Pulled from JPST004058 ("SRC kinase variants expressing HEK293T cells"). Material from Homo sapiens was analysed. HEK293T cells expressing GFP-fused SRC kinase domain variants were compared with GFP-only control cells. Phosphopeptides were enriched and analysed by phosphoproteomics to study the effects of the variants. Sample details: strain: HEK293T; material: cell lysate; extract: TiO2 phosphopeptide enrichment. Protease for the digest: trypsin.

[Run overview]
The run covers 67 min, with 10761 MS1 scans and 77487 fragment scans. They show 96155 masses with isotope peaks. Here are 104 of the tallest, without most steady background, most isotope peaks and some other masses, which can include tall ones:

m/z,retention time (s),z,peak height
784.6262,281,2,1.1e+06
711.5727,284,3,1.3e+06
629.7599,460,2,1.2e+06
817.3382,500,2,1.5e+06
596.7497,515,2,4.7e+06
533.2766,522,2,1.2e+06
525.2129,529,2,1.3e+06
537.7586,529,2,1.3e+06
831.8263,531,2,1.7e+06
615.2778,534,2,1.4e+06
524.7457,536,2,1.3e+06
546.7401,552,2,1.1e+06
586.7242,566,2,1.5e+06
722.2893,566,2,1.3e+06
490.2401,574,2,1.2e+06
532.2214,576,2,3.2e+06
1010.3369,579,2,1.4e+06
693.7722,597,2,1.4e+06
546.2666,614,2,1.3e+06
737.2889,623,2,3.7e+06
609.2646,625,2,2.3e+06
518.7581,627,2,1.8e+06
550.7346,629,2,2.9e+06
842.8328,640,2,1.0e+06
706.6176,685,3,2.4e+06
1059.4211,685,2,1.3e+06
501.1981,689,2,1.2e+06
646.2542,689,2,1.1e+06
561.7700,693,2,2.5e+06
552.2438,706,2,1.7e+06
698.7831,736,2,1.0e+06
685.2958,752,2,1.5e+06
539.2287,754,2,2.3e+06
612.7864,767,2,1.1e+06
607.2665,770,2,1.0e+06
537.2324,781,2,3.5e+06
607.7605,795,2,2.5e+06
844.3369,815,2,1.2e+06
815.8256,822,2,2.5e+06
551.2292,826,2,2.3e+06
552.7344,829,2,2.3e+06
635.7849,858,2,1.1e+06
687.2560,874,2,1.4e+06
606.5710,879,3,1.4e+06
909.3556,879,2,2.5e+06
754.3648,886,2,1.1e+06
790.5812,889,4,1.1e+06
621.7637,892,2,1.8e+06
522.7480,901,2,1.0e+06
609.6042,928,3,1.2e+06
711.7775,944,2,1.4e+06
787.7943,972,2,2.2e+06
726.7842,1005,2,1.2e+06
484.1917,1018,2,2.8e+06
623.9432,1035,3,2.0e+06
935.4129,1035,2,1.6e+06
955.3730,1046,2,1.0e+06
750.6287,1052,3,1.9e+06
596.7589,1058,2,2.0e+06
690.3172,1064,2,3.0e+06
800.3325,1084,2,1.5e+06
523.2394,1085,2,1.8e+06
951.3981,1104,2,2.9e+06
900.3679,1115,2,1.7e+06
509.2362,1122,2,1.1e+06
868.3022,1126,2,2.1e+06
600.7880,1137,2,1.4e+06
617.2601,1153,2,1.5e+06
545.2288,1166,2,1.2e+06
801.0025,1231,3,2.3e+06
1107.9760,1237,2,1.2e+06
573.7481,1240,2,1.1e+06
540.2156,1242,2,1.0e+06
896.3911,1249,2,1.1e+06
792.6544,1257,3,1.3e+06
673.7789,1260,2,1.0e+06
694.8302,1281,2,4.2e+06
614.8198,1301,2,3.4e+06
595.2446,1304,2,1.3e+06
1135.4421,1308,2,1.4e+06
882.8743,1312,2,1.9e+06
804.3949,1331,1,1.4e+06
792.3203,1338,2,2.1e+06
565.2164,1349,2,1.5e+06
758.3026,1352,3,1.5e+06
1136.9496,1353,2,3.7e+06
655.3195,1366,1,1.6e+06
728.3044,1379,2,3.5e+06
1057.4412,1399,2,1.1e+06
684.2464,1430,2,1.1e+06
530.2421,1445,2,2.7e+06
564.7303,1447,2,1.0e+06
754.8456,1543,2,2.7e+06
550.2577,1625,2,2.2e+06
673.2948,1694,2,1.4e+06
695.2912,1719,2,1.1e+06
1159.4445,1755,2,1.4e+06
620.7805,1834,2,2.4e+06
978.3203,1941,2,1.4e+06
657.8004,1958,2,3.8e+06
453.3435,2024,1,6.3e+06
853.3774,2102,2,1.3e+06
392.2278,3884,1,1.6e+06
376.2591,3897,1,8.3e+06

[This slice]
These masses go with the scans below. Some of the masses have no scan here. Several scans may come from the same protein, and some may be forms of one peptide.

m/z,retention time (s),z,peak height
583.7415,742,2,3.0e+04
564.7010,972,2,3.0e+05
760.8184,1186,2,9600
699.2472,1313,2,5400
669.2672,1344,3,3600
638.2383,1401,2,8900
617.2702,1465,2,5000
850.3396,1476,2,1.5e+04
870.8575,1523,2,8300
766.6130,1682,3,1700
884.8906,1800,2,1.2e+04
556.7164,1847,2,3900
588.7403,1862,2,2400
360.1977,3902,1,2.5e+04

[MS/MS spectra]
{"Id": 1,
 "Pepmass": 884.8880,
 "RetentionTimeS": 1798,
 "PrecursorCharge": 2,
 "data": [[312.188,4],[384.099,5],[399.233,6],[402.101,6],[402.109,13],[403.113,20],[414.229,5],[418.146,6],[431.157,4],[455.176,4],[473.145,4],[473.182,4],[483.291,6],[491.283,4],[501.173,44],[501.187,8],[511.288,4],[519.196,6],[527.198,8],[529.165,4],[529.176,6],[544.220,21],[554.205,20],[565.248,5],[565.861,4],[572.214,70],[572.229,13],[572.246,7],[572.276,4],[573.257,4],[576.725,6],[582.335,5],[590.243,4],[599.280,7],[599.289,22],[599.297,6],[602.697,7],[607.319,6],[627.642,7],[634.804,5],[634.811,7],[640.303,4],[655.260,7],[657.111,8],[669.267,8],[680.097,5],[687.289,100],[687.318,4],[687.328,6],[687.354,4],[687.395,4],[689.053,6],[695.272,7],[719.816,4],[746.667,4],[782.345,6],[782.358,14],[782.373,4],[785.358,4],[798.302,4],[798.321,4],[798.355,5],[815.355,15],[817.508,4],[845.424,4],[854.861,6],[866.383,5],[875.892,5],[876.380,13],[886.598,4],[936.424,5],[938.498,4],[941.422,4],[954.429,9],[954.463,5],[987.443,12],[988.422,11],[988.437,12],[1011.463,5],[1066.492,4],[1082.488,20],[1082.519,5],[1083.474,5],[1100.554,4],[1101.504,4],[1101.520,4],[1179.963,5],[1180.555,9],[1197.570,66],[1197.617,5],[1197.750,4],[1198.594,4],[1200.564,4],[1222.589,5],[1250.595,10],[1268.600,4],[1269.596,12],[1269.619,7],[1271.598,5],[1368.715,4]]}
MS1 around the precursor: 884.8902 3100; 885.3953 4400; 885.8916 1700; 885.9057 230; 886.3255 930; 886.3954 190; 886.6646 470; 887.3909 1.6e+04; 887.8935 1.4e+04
Rank 1: ASY[Phospho]VAPLTAQPATY[Phospho]R (very high, 99%)
Protein: RNA-binding protein 14 (RBM14, Q96PK6)
What each peak is: {"687.289": "y5", "572.214": "b5", "1197.570": "y10", "501.173": "b4", "599.289": "y10^2", "544.220": "a5", "554.205": "b5-18", "1082.488": "b10", "815.355": "y6", "876.380": "p-17^2", "402.109": "b3", "572.229": "y4-18", "987.443": "y8", "1250.595": "b12", "954.429": "b9", "1180.555": "y10-17", "501.187": "y3-18", "669.267": "b6", "782.345": "b7", "418.146": "y2", "519.196": "y3", "936.424": "b9-18", "1222.589": "a12", "875.892": "p-18^2", "634.804": "y11^2", "1083.474": "y9-17", "384.099": "b3-18", "798.321": "y6-17", "473.182": "a4", "511.288": "int. PLTAQ", "1268.600": "y11", "590.243": "y4"}

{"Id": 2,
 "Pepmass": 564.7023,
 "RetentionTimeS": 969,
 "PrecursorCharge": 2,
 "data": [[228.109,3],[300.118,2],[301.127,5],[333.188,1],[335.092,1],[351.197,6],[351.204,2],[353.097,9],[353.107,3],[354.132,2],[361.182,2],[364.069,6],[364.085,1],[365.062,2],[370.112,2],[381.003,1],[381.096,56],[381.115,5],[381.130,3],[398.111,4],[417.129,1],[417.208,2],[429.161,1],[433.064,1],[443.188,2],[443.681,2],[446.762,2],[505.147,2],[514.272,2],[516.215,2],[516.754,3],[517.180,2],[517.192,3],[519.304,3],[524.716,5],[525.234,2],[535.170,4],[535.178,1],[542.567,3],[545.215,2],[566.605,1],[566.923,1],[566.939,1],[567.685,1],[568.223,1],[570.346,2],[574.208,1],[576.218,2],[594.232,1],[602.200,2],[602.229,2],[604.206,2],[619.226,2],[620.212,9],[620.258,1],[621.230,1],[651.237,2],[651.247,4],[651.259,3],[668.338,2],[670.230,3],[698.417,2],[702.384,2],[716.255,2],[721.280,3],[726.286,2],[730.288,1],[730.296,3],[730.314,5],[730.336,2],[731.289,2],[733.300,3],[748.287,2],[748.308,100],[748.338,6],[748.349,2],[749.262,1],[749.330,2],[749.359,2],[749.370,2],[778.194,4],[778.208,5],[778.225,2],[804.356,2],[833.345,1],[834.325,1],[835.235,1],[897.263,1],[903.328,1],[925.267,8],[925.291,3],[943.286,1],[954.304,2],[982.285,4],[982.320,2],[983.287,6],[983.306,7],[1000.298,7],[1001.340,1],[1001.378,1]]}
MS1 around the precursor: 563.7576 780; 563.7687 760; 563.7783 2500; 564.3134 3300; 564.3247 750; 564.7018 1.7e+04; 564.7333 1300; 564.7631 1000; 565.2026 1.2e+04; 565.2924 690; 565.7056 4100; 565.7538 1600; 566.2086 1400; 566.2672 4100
Rank 1: Y[Phospho]HPGY[Phospho]FGK (very high, 99%)
Protein: Large ribosomal subunit protein uL15 (RPL27A, P46776)
What each peak is: {"748.308": "y6", "381.096": "b2", "353.097": "a2", "925.267": "b6", "535.170": "b4", "778.194": "b5", "982.285": "b7", "398.111": "int. PGY[Phospho]", "651.259": "y5", "443.188": "y7^2", "505.147": "int. GY[Phospho]FG", "576.218": "y4-18", "351.204": "y3", "731.289": "y6-17", "602.200": "int. PGY[Phospho]FG", "594.232": "y4"}

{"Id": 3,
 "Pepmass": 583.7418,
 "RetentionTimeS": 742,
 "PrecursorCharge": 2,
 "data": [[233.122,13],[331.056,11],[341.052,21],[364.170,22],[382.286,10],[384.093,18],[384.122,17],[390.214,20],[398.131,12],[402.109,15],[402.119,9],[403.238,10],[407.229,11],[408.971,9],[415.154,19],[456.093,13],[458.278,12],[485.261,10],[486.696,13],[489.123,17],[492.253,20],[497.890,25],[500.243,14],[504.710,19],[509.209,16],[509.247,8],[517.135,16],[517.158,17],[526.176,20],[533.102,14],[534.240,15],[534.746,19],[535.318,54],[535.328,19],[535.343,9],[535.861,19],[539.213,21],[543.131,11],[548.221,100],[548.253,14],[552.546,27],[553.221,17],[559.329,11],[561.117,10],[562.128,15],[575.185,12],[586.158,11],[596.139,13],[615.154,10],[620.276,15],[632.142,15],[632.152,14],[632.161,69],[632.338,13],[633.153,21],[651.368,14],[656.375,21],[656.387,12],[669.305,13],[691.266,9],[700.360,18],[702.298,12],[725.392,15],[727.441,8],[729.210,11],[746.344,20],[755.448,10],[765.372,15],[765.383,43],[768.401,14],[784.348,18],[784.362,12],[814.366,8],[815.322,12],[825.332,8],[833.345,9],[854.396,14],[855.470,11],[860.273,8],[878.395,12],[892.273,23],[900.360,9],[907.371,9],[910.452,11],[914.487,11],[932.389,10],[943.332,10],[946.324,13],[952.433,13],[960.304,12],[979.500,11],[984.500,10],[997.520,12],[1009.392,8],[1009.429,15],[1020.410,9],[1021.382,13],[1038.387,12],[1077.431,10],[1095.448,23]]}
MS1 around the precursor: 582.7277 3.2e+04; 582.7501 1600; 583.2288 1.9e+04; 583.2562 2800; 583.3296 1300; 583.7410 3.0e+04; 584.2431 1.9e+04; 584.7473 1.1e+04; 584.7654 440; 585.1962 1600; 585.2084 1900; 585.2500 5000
Rank 1: ASY[Phospho]DDPYKK (high, 95%)
Protein: RNA-binding protein 14 (RBM14, Q96PK6)
What each peak is: {"548.221": "y8^2", "632.161": "b5", "765.383": "y6", "892.273": "b7", "1095.448": "y8", "539.213": "y8-18^2", "535.328": "y4", "534.746": "p-98^2", "504.710": "y7^2", "384.093": "b3-18", "517.135": "b4", "402.109": "b3", "632.338": "y5-18", "729.210": "b6", "1077.431": "y8-18"}

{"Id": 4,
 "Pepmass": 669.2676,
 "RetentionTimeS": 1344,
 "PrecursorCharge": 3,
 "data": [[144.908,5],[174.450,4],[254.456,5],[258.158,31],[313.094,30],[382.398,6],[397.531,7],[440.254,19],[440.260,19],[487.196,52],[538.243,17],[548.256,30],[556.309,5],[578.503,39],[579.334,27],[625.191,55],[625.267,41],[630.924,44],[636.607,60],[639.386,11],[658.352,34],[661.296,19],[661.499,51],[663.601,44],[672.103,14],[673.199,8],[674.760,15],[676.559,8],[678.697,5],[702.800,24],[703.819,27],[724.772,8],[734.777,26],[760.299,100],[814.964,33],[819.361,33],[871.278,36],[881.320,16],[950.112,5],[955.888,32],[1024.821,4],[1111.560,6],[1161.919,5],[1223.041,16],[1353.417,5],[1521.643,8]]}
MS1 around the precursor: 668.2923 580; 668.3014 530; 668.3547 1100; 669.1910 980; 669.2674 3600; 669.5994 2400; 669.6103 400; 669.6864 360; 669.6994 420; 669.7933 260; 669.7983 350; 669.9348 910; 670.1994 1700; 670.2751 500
Rank 1: TRLS[Phospho]PPRASY[Phospho]DDPY[Phospho]K (low, 40%); or TRLS[Phospho]PPRAS[Phospho]YDDPY[Phospho]K (very low, 10%); or something unlisted (low, 50%)
These differ only in where the modification sits.
Protein: RNA-binding protein 14 (RBM14, Q96PK6), if the peptide is right
What each peak is (top candidate): {"760.299": "b12^2", "636.607": "p-98^3", "487.196": "y3", "663.601": "p-17^3", "258.158": "b2", "734.777": "y11^2", "702.800": "b11^2", "440.260": "b4-98", "538.243": "b4"}

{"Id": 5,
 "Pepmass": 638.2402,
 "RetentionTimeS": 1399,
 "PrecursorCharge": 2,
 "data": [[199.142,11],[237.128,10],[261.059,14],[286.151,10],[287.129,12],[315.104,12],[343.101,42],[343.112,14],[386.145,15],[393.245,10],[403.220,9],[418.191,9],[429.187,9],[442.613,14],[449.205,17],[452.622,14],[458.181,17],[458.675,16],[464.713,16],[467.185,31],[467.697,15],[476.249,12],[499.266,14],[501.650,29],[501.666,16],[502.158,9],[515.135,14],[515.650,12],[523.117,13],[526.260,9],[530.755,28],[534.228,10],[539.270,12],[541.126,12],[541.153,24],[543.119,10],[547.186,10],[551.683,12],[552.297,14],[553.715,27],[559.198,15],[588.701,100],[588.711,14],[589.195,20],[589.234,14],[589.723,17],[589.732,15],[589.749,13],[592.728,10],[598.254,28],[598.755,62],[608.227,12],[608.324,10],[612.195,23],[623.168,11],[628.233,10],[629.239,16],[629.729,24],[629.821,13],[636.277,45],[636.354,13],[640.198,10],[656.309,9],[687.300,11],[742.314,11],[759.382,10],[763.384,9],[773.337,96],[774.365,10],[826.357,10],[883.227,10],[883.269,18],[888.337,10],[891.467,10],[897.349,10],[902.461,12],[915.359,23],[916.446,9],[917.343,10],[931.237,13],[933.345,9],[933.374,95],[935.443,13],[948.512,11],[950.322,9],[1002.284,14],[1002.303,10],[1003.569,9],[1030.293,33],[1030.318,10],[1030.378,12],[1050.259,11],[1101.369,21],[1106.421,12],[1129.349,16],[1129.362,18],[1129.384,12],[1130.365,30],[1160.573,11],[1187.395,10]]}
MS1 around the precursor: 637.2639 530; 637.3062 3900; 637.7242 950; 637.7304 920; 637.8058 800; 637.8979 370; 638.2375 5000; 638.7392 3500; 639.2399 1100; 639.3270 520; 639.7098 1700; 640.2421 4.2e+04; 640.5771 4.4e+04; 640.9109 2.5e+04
Rank 1: VY[Phospho]C[Carbamidomethyl]HY[Phospho]FVK (very high, 99%)
Protein: Large ribosomal subunit protein uL22m (MRPL22, Q9NWU5)
What each peak is: {"588.701": "y7^2", "773.337": "y5", "933.374": "y6", "636.277": "y4", "343.101": "b2", "1030.293": "b6", "467.185": "y6^2", "629.729": "p-17^2", "1101.369": "a7", "1129.362": "b7", "629.239": "p-18^2", "458.675": "y6-17^2", "515.650": "b6^2", "541.126": "int. Y[Phospho]C[Carbamidomethyl]H", "315.104": "a2", "640.198": "b4", "1002.303": "a6", "393.245": "y3", "883.227": "b5"}

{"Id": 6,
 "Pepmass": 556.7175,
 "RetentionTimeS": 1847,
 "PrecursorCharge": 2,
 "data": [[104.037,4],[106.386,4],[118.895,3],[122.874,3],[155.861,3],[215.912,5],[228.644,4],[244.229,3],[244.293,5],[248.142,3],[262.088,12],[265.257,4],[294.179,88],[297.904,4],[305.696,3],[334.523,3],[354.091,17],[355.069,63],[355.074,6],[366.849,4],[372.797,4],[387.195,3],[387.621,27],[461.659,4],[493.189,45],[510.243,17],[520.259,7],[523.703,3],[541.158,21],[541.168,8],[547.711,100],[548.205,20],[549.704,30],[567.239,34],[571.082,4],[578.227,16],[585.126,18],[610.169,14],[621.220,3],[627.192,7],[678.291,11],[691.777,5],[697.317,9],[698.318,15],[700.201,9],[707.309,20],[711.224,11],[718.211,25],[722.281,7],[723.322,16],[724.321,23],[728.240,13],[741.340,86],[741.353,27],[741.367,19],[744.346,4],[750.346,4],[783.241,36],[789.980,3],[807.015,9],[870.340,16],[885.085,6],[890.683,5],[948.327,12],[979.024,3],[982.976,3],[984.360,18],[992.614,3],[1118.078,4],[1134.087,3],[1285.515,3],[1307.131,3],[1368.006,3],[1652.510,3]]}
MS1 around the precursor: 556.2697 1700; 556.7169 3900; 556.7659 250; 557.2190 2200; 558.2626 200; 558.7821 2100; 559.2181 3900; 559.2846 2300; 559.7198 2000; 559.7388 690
Rank 1: QY[Phospho]WC[Carbamidomethyl]TFK (high, 90%)
Protein: Fermitin family homolog 2 (FERMT2, Q96AC1)
What each peak is: {"547.711": "p-18^2", "294.179": "y2", "741.340": "y5", "355.069": "b2-17", "718.211": "b4", "724.321": "y5-17", "541.158": "b3-17", "548.205": "p-17^2", "984.360": "y6", "354.091": "b2-18", "723.322": "y5-18", "948.327": "b6-18", "262.088": "int. C[Carbamidomethyl]T", "700.201": "b4-18"}

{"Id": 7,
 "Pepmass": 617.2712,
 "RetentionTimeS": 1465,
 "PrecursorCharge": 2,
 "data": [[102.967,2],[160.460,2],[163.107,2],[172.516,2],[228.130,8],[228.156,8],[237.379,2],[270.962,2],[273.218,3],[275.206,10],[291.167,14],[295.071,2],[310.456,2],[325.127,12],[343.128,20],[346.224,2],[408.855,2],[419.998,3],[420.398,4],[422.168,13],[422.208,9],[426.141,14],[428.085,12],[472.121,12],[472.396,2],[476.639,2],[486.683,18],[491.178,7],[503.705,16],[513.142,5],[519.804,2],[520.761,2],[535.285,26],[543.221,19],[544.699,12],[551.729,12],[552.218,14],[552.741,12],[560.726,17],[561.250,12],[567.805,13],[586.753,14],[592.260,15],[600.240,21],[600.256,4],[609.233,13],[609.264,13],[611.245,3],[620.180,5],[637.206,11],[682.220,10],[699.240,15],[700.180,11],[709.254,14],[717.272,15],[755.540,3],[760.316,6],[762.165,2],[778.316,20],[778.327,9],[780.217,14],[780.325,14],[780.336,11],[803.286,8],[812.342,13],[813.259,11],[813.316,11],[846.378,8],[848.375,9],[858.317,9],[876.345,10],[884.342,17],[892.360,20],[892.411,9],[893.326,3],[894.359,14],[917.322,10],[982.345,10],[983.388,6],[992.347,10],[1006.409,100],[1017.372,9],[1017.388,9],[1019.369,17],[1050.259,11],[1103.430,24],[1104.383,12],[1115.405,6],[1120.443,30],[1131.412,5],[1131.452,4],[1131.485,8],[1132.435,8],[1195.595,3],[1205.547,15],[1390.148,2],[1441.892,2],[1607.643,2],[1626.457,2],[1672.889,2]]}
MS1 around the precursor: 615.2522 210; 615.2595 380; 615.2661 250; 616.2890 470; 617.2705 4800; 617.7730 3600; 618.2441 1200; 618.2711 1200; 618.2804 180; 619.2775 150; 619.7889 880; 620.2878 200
Rank 1: LNNNY[Phospho]LMSGK (very high, 99%)
Protein: Centromere protein C (CENPC, Q03188)
What each peak is: {"1006.409": "y8", "1120.443": "y9", "535.285": "y5", "1103.430": "y9-17", "892.360": "y7", "778.316": "y6", "560.726": "y9^2", "503.705": "y8^2", "699.240": "b5", "291.167": "y3", "552.218": "y9-17^2", "812.342": "b6", "551.729": "y9-18^2", "472.121": "int. NNY[Phospho]", "682.220": "b5-17", "422.208": "y4", "228.130": "b2", "760.316": "y6-18"}

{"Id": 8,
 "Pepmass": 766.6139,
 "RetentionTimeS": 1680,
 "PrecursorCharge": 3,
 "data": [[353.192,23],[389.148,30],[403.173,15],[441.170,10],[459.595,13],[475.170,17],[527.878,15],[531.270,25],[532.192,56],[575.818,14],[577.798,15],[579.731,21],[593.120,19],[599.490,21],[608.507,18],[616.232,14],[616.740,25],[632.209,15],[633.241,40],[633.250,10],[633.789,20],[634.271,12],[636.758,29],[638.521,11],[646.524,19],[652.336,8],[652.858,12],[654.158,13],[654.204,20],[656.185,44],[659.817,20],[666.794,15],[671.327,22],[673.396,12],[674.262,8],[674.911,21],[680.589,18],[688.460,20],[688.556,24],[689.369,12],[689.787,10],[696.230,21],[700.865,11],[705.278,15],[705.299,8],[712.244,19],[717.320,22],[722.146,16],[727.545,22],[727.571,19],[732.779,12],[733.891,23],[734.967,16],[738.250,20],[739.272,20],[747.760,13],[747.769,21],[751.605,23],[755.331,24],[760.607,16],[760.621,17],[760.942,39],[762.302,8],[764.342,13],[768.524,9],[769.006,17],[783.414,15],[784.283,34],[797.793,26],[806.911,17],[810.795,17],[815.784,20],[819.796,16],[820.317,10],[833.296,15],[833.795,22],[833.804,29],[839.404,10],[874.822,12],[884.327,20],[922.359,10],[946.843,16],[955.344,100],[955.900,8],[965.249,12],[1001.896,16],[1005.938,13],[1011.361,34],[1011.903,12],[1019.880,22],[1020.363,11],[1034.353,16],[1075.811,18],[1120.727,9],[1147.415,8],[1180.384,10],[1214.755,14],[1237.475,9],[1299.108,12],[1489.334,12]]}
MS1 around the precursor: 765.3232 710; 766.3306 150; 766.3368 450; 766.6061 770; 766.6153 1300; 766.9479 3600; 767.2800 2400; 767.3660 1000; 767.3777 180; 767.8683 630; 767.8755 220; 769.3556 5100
Rank 1: MEQPFYHDDS[Phospho]YTATGY[Phospho]GR (low, 40%); or MEQPFYHDDSY[Phospho]TATGY[Phospho]GR (very low, 30%); or MEQPFY[Phospho]HDDSYTATGY[Phospho]GR (very low, 15%); or MEQPFYHDDSYT[Phospho]ATGY[Phospho]GR (very low, 5%)
These differ only in where the modification sits.
Protein: Transcription factor JunB (JUNB, P17275)
What each peak is (top candidate): {"955.344": "y15^2", "532.192": "y4", "633.241": "y5", "760.942": "p-17^3", "784.283": "y13-98^2", "389.148": "b3", "833.804": "b13^2+i", "797.793": "b12^2", "616.740": "b10-98^2", "833.795": "b13^2+i", "738.250": "b11-18^2", "475.170": "y3", "760.607": "p-18^3", "946.843": "y15-17^2", "833.296": "b13^2", "403.173": "y7^2", "874.822": "b14-18^2"}

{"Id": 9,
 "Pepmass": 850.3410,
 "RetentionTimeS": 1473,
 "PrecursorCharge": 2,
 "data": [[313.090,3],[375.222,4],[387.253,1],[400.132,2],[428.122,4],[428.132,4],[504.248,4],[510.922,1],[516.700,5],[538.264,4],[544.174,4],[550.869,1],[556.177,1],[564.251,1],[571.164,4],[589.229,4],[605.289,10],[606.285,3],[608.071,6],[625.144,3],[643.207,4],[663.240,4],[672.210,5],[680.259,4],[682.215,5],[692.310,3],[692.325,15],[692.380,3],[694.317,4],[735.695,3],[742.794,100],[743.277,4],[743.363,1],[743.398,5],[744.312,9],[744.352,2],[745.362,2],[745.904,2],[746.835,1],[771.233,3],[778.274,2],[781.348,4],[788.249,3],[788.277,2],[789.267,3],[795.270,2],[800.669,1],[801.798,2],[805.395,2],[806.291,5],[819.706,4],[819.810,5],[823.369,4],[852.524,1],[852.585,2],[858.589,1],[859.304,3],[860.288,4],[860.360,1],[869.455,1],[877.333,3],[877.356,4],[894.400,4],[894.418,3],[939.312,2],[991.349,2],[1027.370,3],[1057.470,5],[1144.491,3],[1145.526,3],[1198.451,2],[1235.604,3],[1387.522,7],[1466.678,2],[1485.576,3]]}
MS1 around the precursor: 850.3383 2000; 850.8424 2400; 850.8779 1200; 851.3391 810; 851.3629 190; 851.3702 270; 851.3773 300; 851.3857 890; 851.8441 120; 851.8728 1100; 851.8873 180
Rank 1: TNPY[Phospho]SYAMSTEEAR (very high, 99%)
Protein: Baculoviral IAP repeat-containing protein 2 (BIRC2, Q13490)
What each peak is: {"742.794": "y12^2", "692.325": "y6", "605.289": "y5", "1387.522": "y11", "1057.470": "y9", "806.291": "b6", "643.207": "b5", "894.400": "y8", "504.248": "y4", "877.356": "y8-17", "428.122": "int. PY[Phospho]S", "823.369": "y7", "860.288": "b7-17", "859.304": "b7-18", "1144.491": "y10", "788.277": "b6-18", "556.177": "b4"}

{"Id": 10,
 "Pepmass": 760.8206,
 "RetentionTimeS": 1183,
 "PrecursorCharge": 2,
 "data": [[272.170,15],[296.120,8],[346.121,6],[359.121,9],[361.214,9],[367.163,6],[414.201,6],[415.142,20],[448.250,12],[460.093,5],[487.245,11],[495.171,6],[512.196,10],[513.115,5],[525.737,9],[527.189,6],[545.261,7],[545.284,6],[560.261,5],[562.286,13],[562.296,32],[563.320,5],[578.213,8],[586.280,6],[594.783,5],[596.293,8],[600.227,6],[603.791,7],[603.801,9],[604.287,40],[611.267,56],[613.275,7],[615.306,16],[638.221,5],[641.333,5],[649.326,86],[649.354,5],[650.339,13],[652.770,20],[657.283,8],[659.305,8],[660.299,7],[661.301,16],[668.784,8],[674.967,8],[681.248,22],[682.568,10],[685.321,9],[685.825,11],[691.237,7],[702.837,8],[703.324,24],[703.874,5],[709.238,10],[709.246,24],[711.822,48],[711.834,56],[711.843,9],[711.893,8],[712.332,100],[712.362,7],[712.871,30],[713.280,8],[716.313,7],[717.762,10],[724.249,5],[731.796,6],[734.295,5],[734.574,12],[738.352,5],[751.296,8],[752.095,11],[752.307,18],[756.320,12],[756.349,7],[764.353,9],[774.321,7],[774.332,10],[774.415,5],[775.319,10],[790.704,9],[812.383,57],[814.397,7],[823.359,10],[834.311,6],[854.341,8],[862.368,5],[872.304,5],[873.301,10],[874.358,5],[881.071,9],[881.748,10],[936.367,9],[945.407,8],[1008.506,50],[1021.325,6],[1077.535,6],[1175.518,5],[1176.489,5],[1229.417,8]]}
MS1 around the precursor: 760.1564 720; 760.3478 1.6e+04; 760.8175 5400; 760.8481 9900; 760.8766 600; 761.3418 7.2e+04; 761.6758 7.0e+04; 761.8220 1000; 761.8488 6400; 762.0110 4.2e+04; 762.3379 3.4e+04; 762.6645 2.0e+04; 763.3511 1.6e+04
Rank 1: SEES[Phospho]PVYSNSSVR (very high, 99%)
Protein: Centromere protein C (CENPC, Q03188)
What each peak is: {"649.326": "y6", "812.383": "y7", "711.834": "p-98^2", "611.267": "b6-98", "1008.506": "y9", "562.296": "y5", "709.246": "b6", "681.248": "a6", "652.770": "y11^2", "415.142": "b4-98", "752.307": "p-17^2", "448.250": "y4", "512.196": "b5-98", "774.332": "b7-98", "361.214": "y3", "1229.417": "b11-18", "691.237": "b6-18", "545.261": "y5-17", "603.791": "y11-98^2", "346.121": "b3", "527.189": "int. S[Phospho]PVY", "1077.535": "y10-98", "513.115": "b4", "1175.518": "y10", "872.304": "b7"}

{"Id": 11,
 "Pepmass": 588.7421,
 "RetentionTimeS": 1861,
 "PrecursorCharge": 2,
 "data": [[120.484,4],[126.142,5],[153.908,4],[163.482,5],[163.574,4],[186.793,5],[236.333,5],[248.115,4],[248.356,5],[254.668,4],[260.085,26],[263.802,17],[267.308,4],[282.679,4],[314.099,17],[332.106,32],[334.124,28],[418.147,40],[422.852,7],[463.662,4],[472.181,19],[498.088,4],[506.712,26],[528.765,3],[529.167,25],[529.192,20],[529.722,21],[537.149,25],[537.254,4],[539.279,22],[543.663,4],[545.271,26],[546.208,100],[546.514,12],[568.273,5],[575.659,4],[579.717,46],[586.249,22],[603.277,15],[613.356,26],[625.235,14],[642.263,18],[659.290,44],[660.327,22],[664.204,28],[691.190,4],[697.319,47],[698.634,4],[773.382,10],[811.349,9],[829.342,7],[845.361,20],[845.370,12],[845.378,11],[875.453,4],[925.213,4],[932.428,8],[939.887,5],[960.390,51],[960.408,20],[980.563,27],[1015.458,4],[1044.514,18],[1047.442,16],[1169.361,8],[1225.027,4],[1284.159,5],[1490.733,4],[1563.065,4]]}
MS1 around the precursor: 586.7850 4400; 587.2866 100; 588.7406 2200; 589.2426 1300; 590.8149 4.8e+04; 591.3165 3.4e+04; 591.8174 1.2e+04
Rank 1: ESDWLQY[Phospho]R (very high, 99%)
Protein: Amphiphysin (AMPH, P49418)
What each peak is: {"546.208": "y3", "960.390": "y6", "659.290": "y4", "418.147": "y2", "332.106": "b3", "472.181": "y6-17^2", "642.263": "y4-17", "314.099": "b3-18", "1047.442": "y7", "845.370": "y5"}

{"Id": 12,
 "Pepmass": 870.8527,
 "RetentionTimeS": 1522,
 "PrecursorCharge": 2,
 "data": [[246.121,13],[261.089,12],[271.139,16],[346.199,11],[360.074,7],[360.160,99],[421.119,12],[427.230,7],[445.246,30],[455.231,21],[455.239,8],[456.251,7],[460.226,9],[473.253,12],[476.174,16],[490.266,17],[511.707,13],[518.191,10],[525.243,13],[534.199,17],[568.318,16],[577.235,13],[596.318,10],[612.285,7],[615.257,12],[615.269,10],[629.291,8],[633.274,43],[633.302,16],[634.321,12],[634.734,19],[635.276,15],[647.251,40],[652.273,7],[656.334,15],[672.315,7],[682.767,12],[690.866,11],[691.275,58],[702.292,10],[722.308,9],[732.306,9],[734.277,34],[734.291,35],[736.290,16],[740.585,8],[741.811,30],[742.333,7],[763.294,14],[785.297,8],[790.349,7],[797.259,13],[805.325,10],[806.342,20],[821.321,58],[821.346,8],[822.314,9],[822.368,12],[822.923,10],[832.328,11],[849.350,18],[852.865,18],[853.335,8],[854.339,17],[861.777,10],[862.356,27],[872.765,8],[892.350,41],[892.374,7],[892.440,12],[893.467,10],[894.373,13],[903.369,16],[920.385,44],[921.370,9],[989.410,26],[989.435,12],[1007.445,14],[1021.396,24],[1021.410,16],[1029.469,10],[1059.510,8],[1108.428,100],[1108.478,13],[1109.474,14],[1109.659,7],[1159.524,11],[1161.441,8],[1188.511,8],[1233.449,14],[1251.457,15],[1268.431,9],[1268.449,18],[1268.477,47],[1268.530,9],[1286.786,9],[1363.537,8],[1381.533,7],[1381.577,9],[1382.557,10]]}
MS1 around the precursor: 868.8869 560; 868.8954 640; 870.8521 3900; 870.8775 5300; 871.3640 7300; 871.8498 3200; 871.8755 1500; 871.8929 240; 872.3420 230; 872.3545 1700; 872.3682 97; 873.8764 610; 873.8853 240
Rank 1: EMVIC[Carbamidomethyl]SEASSTY[Phospho]QR (very high, 99%)
Protein: Transcriptional repressor NF-X1 (NFX1, Q12986)
What each peak is: {"1108.428": "y9", "360.160": "b3", "691.275": "y11^2", "821.321": "y6", "920.385": "b8", "633.274": "b5", "892.350": "y7", "647.251": "y4", "734.291": "y5", "989.410": "b9-18", "1021.396": "y8", "455.231": "b4-18", "806.342": "y13^2", "634.734": "y10^2", "849.350": "b7", "1268.449": "y10", "1251.457": "y10-17", "261.089": "b2", "682.767": "y11-17^2", "615.257": "b5-18", "702.292": "b6-18", "732.306": "y12-17^2", "821.346": "a7", "1363.537": "y11-18", "1381.533": "y11"}

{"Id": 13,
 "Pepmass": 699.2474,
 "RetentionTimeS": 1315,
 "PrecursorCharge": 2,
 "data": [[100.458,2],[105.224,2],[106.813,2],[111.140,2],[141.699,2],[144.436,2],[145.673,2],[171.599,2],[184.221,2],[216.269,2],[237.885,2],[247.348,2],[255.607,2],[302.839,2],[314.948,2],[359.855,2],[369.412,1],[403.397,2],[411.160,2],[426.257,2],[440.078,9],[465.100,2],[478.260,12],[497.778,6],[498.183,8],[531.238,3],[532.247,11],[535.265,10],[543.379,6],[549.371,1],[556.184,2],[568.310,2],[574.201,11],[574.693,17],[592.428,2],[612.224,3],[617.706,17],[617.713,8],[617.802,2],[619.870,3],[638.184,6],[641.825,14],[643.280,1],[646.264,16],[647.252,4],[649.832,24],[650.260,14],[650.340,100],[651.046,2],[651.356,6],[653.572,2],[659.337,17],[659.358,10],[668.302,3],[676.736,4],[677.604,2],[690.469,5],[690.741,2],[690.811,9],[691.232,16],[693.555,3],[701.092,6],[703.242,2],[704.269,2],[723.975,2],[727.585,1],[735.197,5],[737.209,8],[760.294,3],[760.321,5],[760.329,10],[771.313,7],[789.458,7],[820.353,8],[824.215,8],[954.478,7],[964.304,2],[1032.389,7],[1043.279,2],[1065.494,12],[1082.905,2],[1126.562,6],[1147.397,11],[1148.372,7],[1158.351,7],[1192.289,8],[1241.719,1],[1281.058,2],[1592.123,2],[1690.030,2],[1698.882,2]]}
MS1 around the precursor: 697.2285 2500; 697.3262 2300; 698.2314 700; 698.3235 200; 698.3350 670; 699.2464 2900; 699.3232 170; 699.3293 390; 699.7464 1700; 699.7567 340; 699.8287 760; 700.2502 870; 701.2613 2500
Rank 1: YSGSY[Phospho]NDY[Phospho]LR (moderate, 65%); or YSGS[Phospho]YNDY[Phospho]LR (very low, 20%)
These differ only in where the modification sits.
Protein: RNA-binding protein 14 (RBM14, Q96PK6)
What each peak is (top candidate): {"646.264": "y4", "650.260": "p-98^2", "574.201": "y8^2", "1147.397": "y8", "617.713": "y9^2", "638.184": "b5", "735.197": "b6-17", "760.294": "y5", "531.238": "y3", "690.741": "p-17^2"}

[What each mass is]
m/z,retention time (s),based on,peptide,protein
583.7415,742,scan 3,ASY[Phospho]DDPYKK,RBM14
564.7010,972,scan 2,Y[Phospho]HPGY[Phospho]FGK,RPL27A
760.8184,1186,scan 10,SEES[Phospho]PVYSNSSVR,CENPC
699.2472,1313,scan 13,YSGSY[Phospho]NDY[Phospho]LR (site uncertain),RBM14
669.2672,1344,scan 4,TRLS[Phospho]PPRASY[Phospho]DDPY[Phospho]K (only a guess),"RBM14, if the peptide is right"
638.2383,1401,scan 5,VY[Phospho]C[Carbamidomethyl]HY[Phospho]FVK,MRPL22
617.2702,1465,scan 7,LNNNY[Phospho]LMSGK,CENPC
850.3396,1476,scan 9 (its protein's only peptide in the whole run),TNPY[Phospho]SYAMSTEEAR,BIRC2 (rests on one peptide)
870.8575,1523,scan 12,EMVIC[Carbamidomethyl]SEASSTY[Phospho]QR,NFX1
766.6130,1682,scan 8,MEQPFYHDDS[Phospho]YTATGY[Phospho]GR (site uncertain),JUNB
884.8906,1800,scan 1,ASY[Phospho]VAPLTAQPATY[Phospho]R,RBM14
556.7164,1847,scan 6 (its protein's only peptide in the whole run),QY[Phospho]WC[Carbamidomethyl]TFK,FERMT2 (rests on one peptide)
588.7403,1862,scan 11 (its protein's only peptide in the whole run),ESDWLQY[Phospho]R,AMPH (rests on one peptide)
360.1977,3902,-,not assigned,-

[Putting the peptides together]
- Scans 1, 3 and 13: 3 peptides of RNA-binding protein 14 (RBM14, Q96PK6). These scans cover residues 224-238, 586-594 and 648-657 of its 669 residues. Scan 4 may belong here too.
- Scans 7 and 10: 2 peptides of Centromere protein C (CENPC, Q03188). These scans cover residues 535-547 and 689-698 of its 943 residues.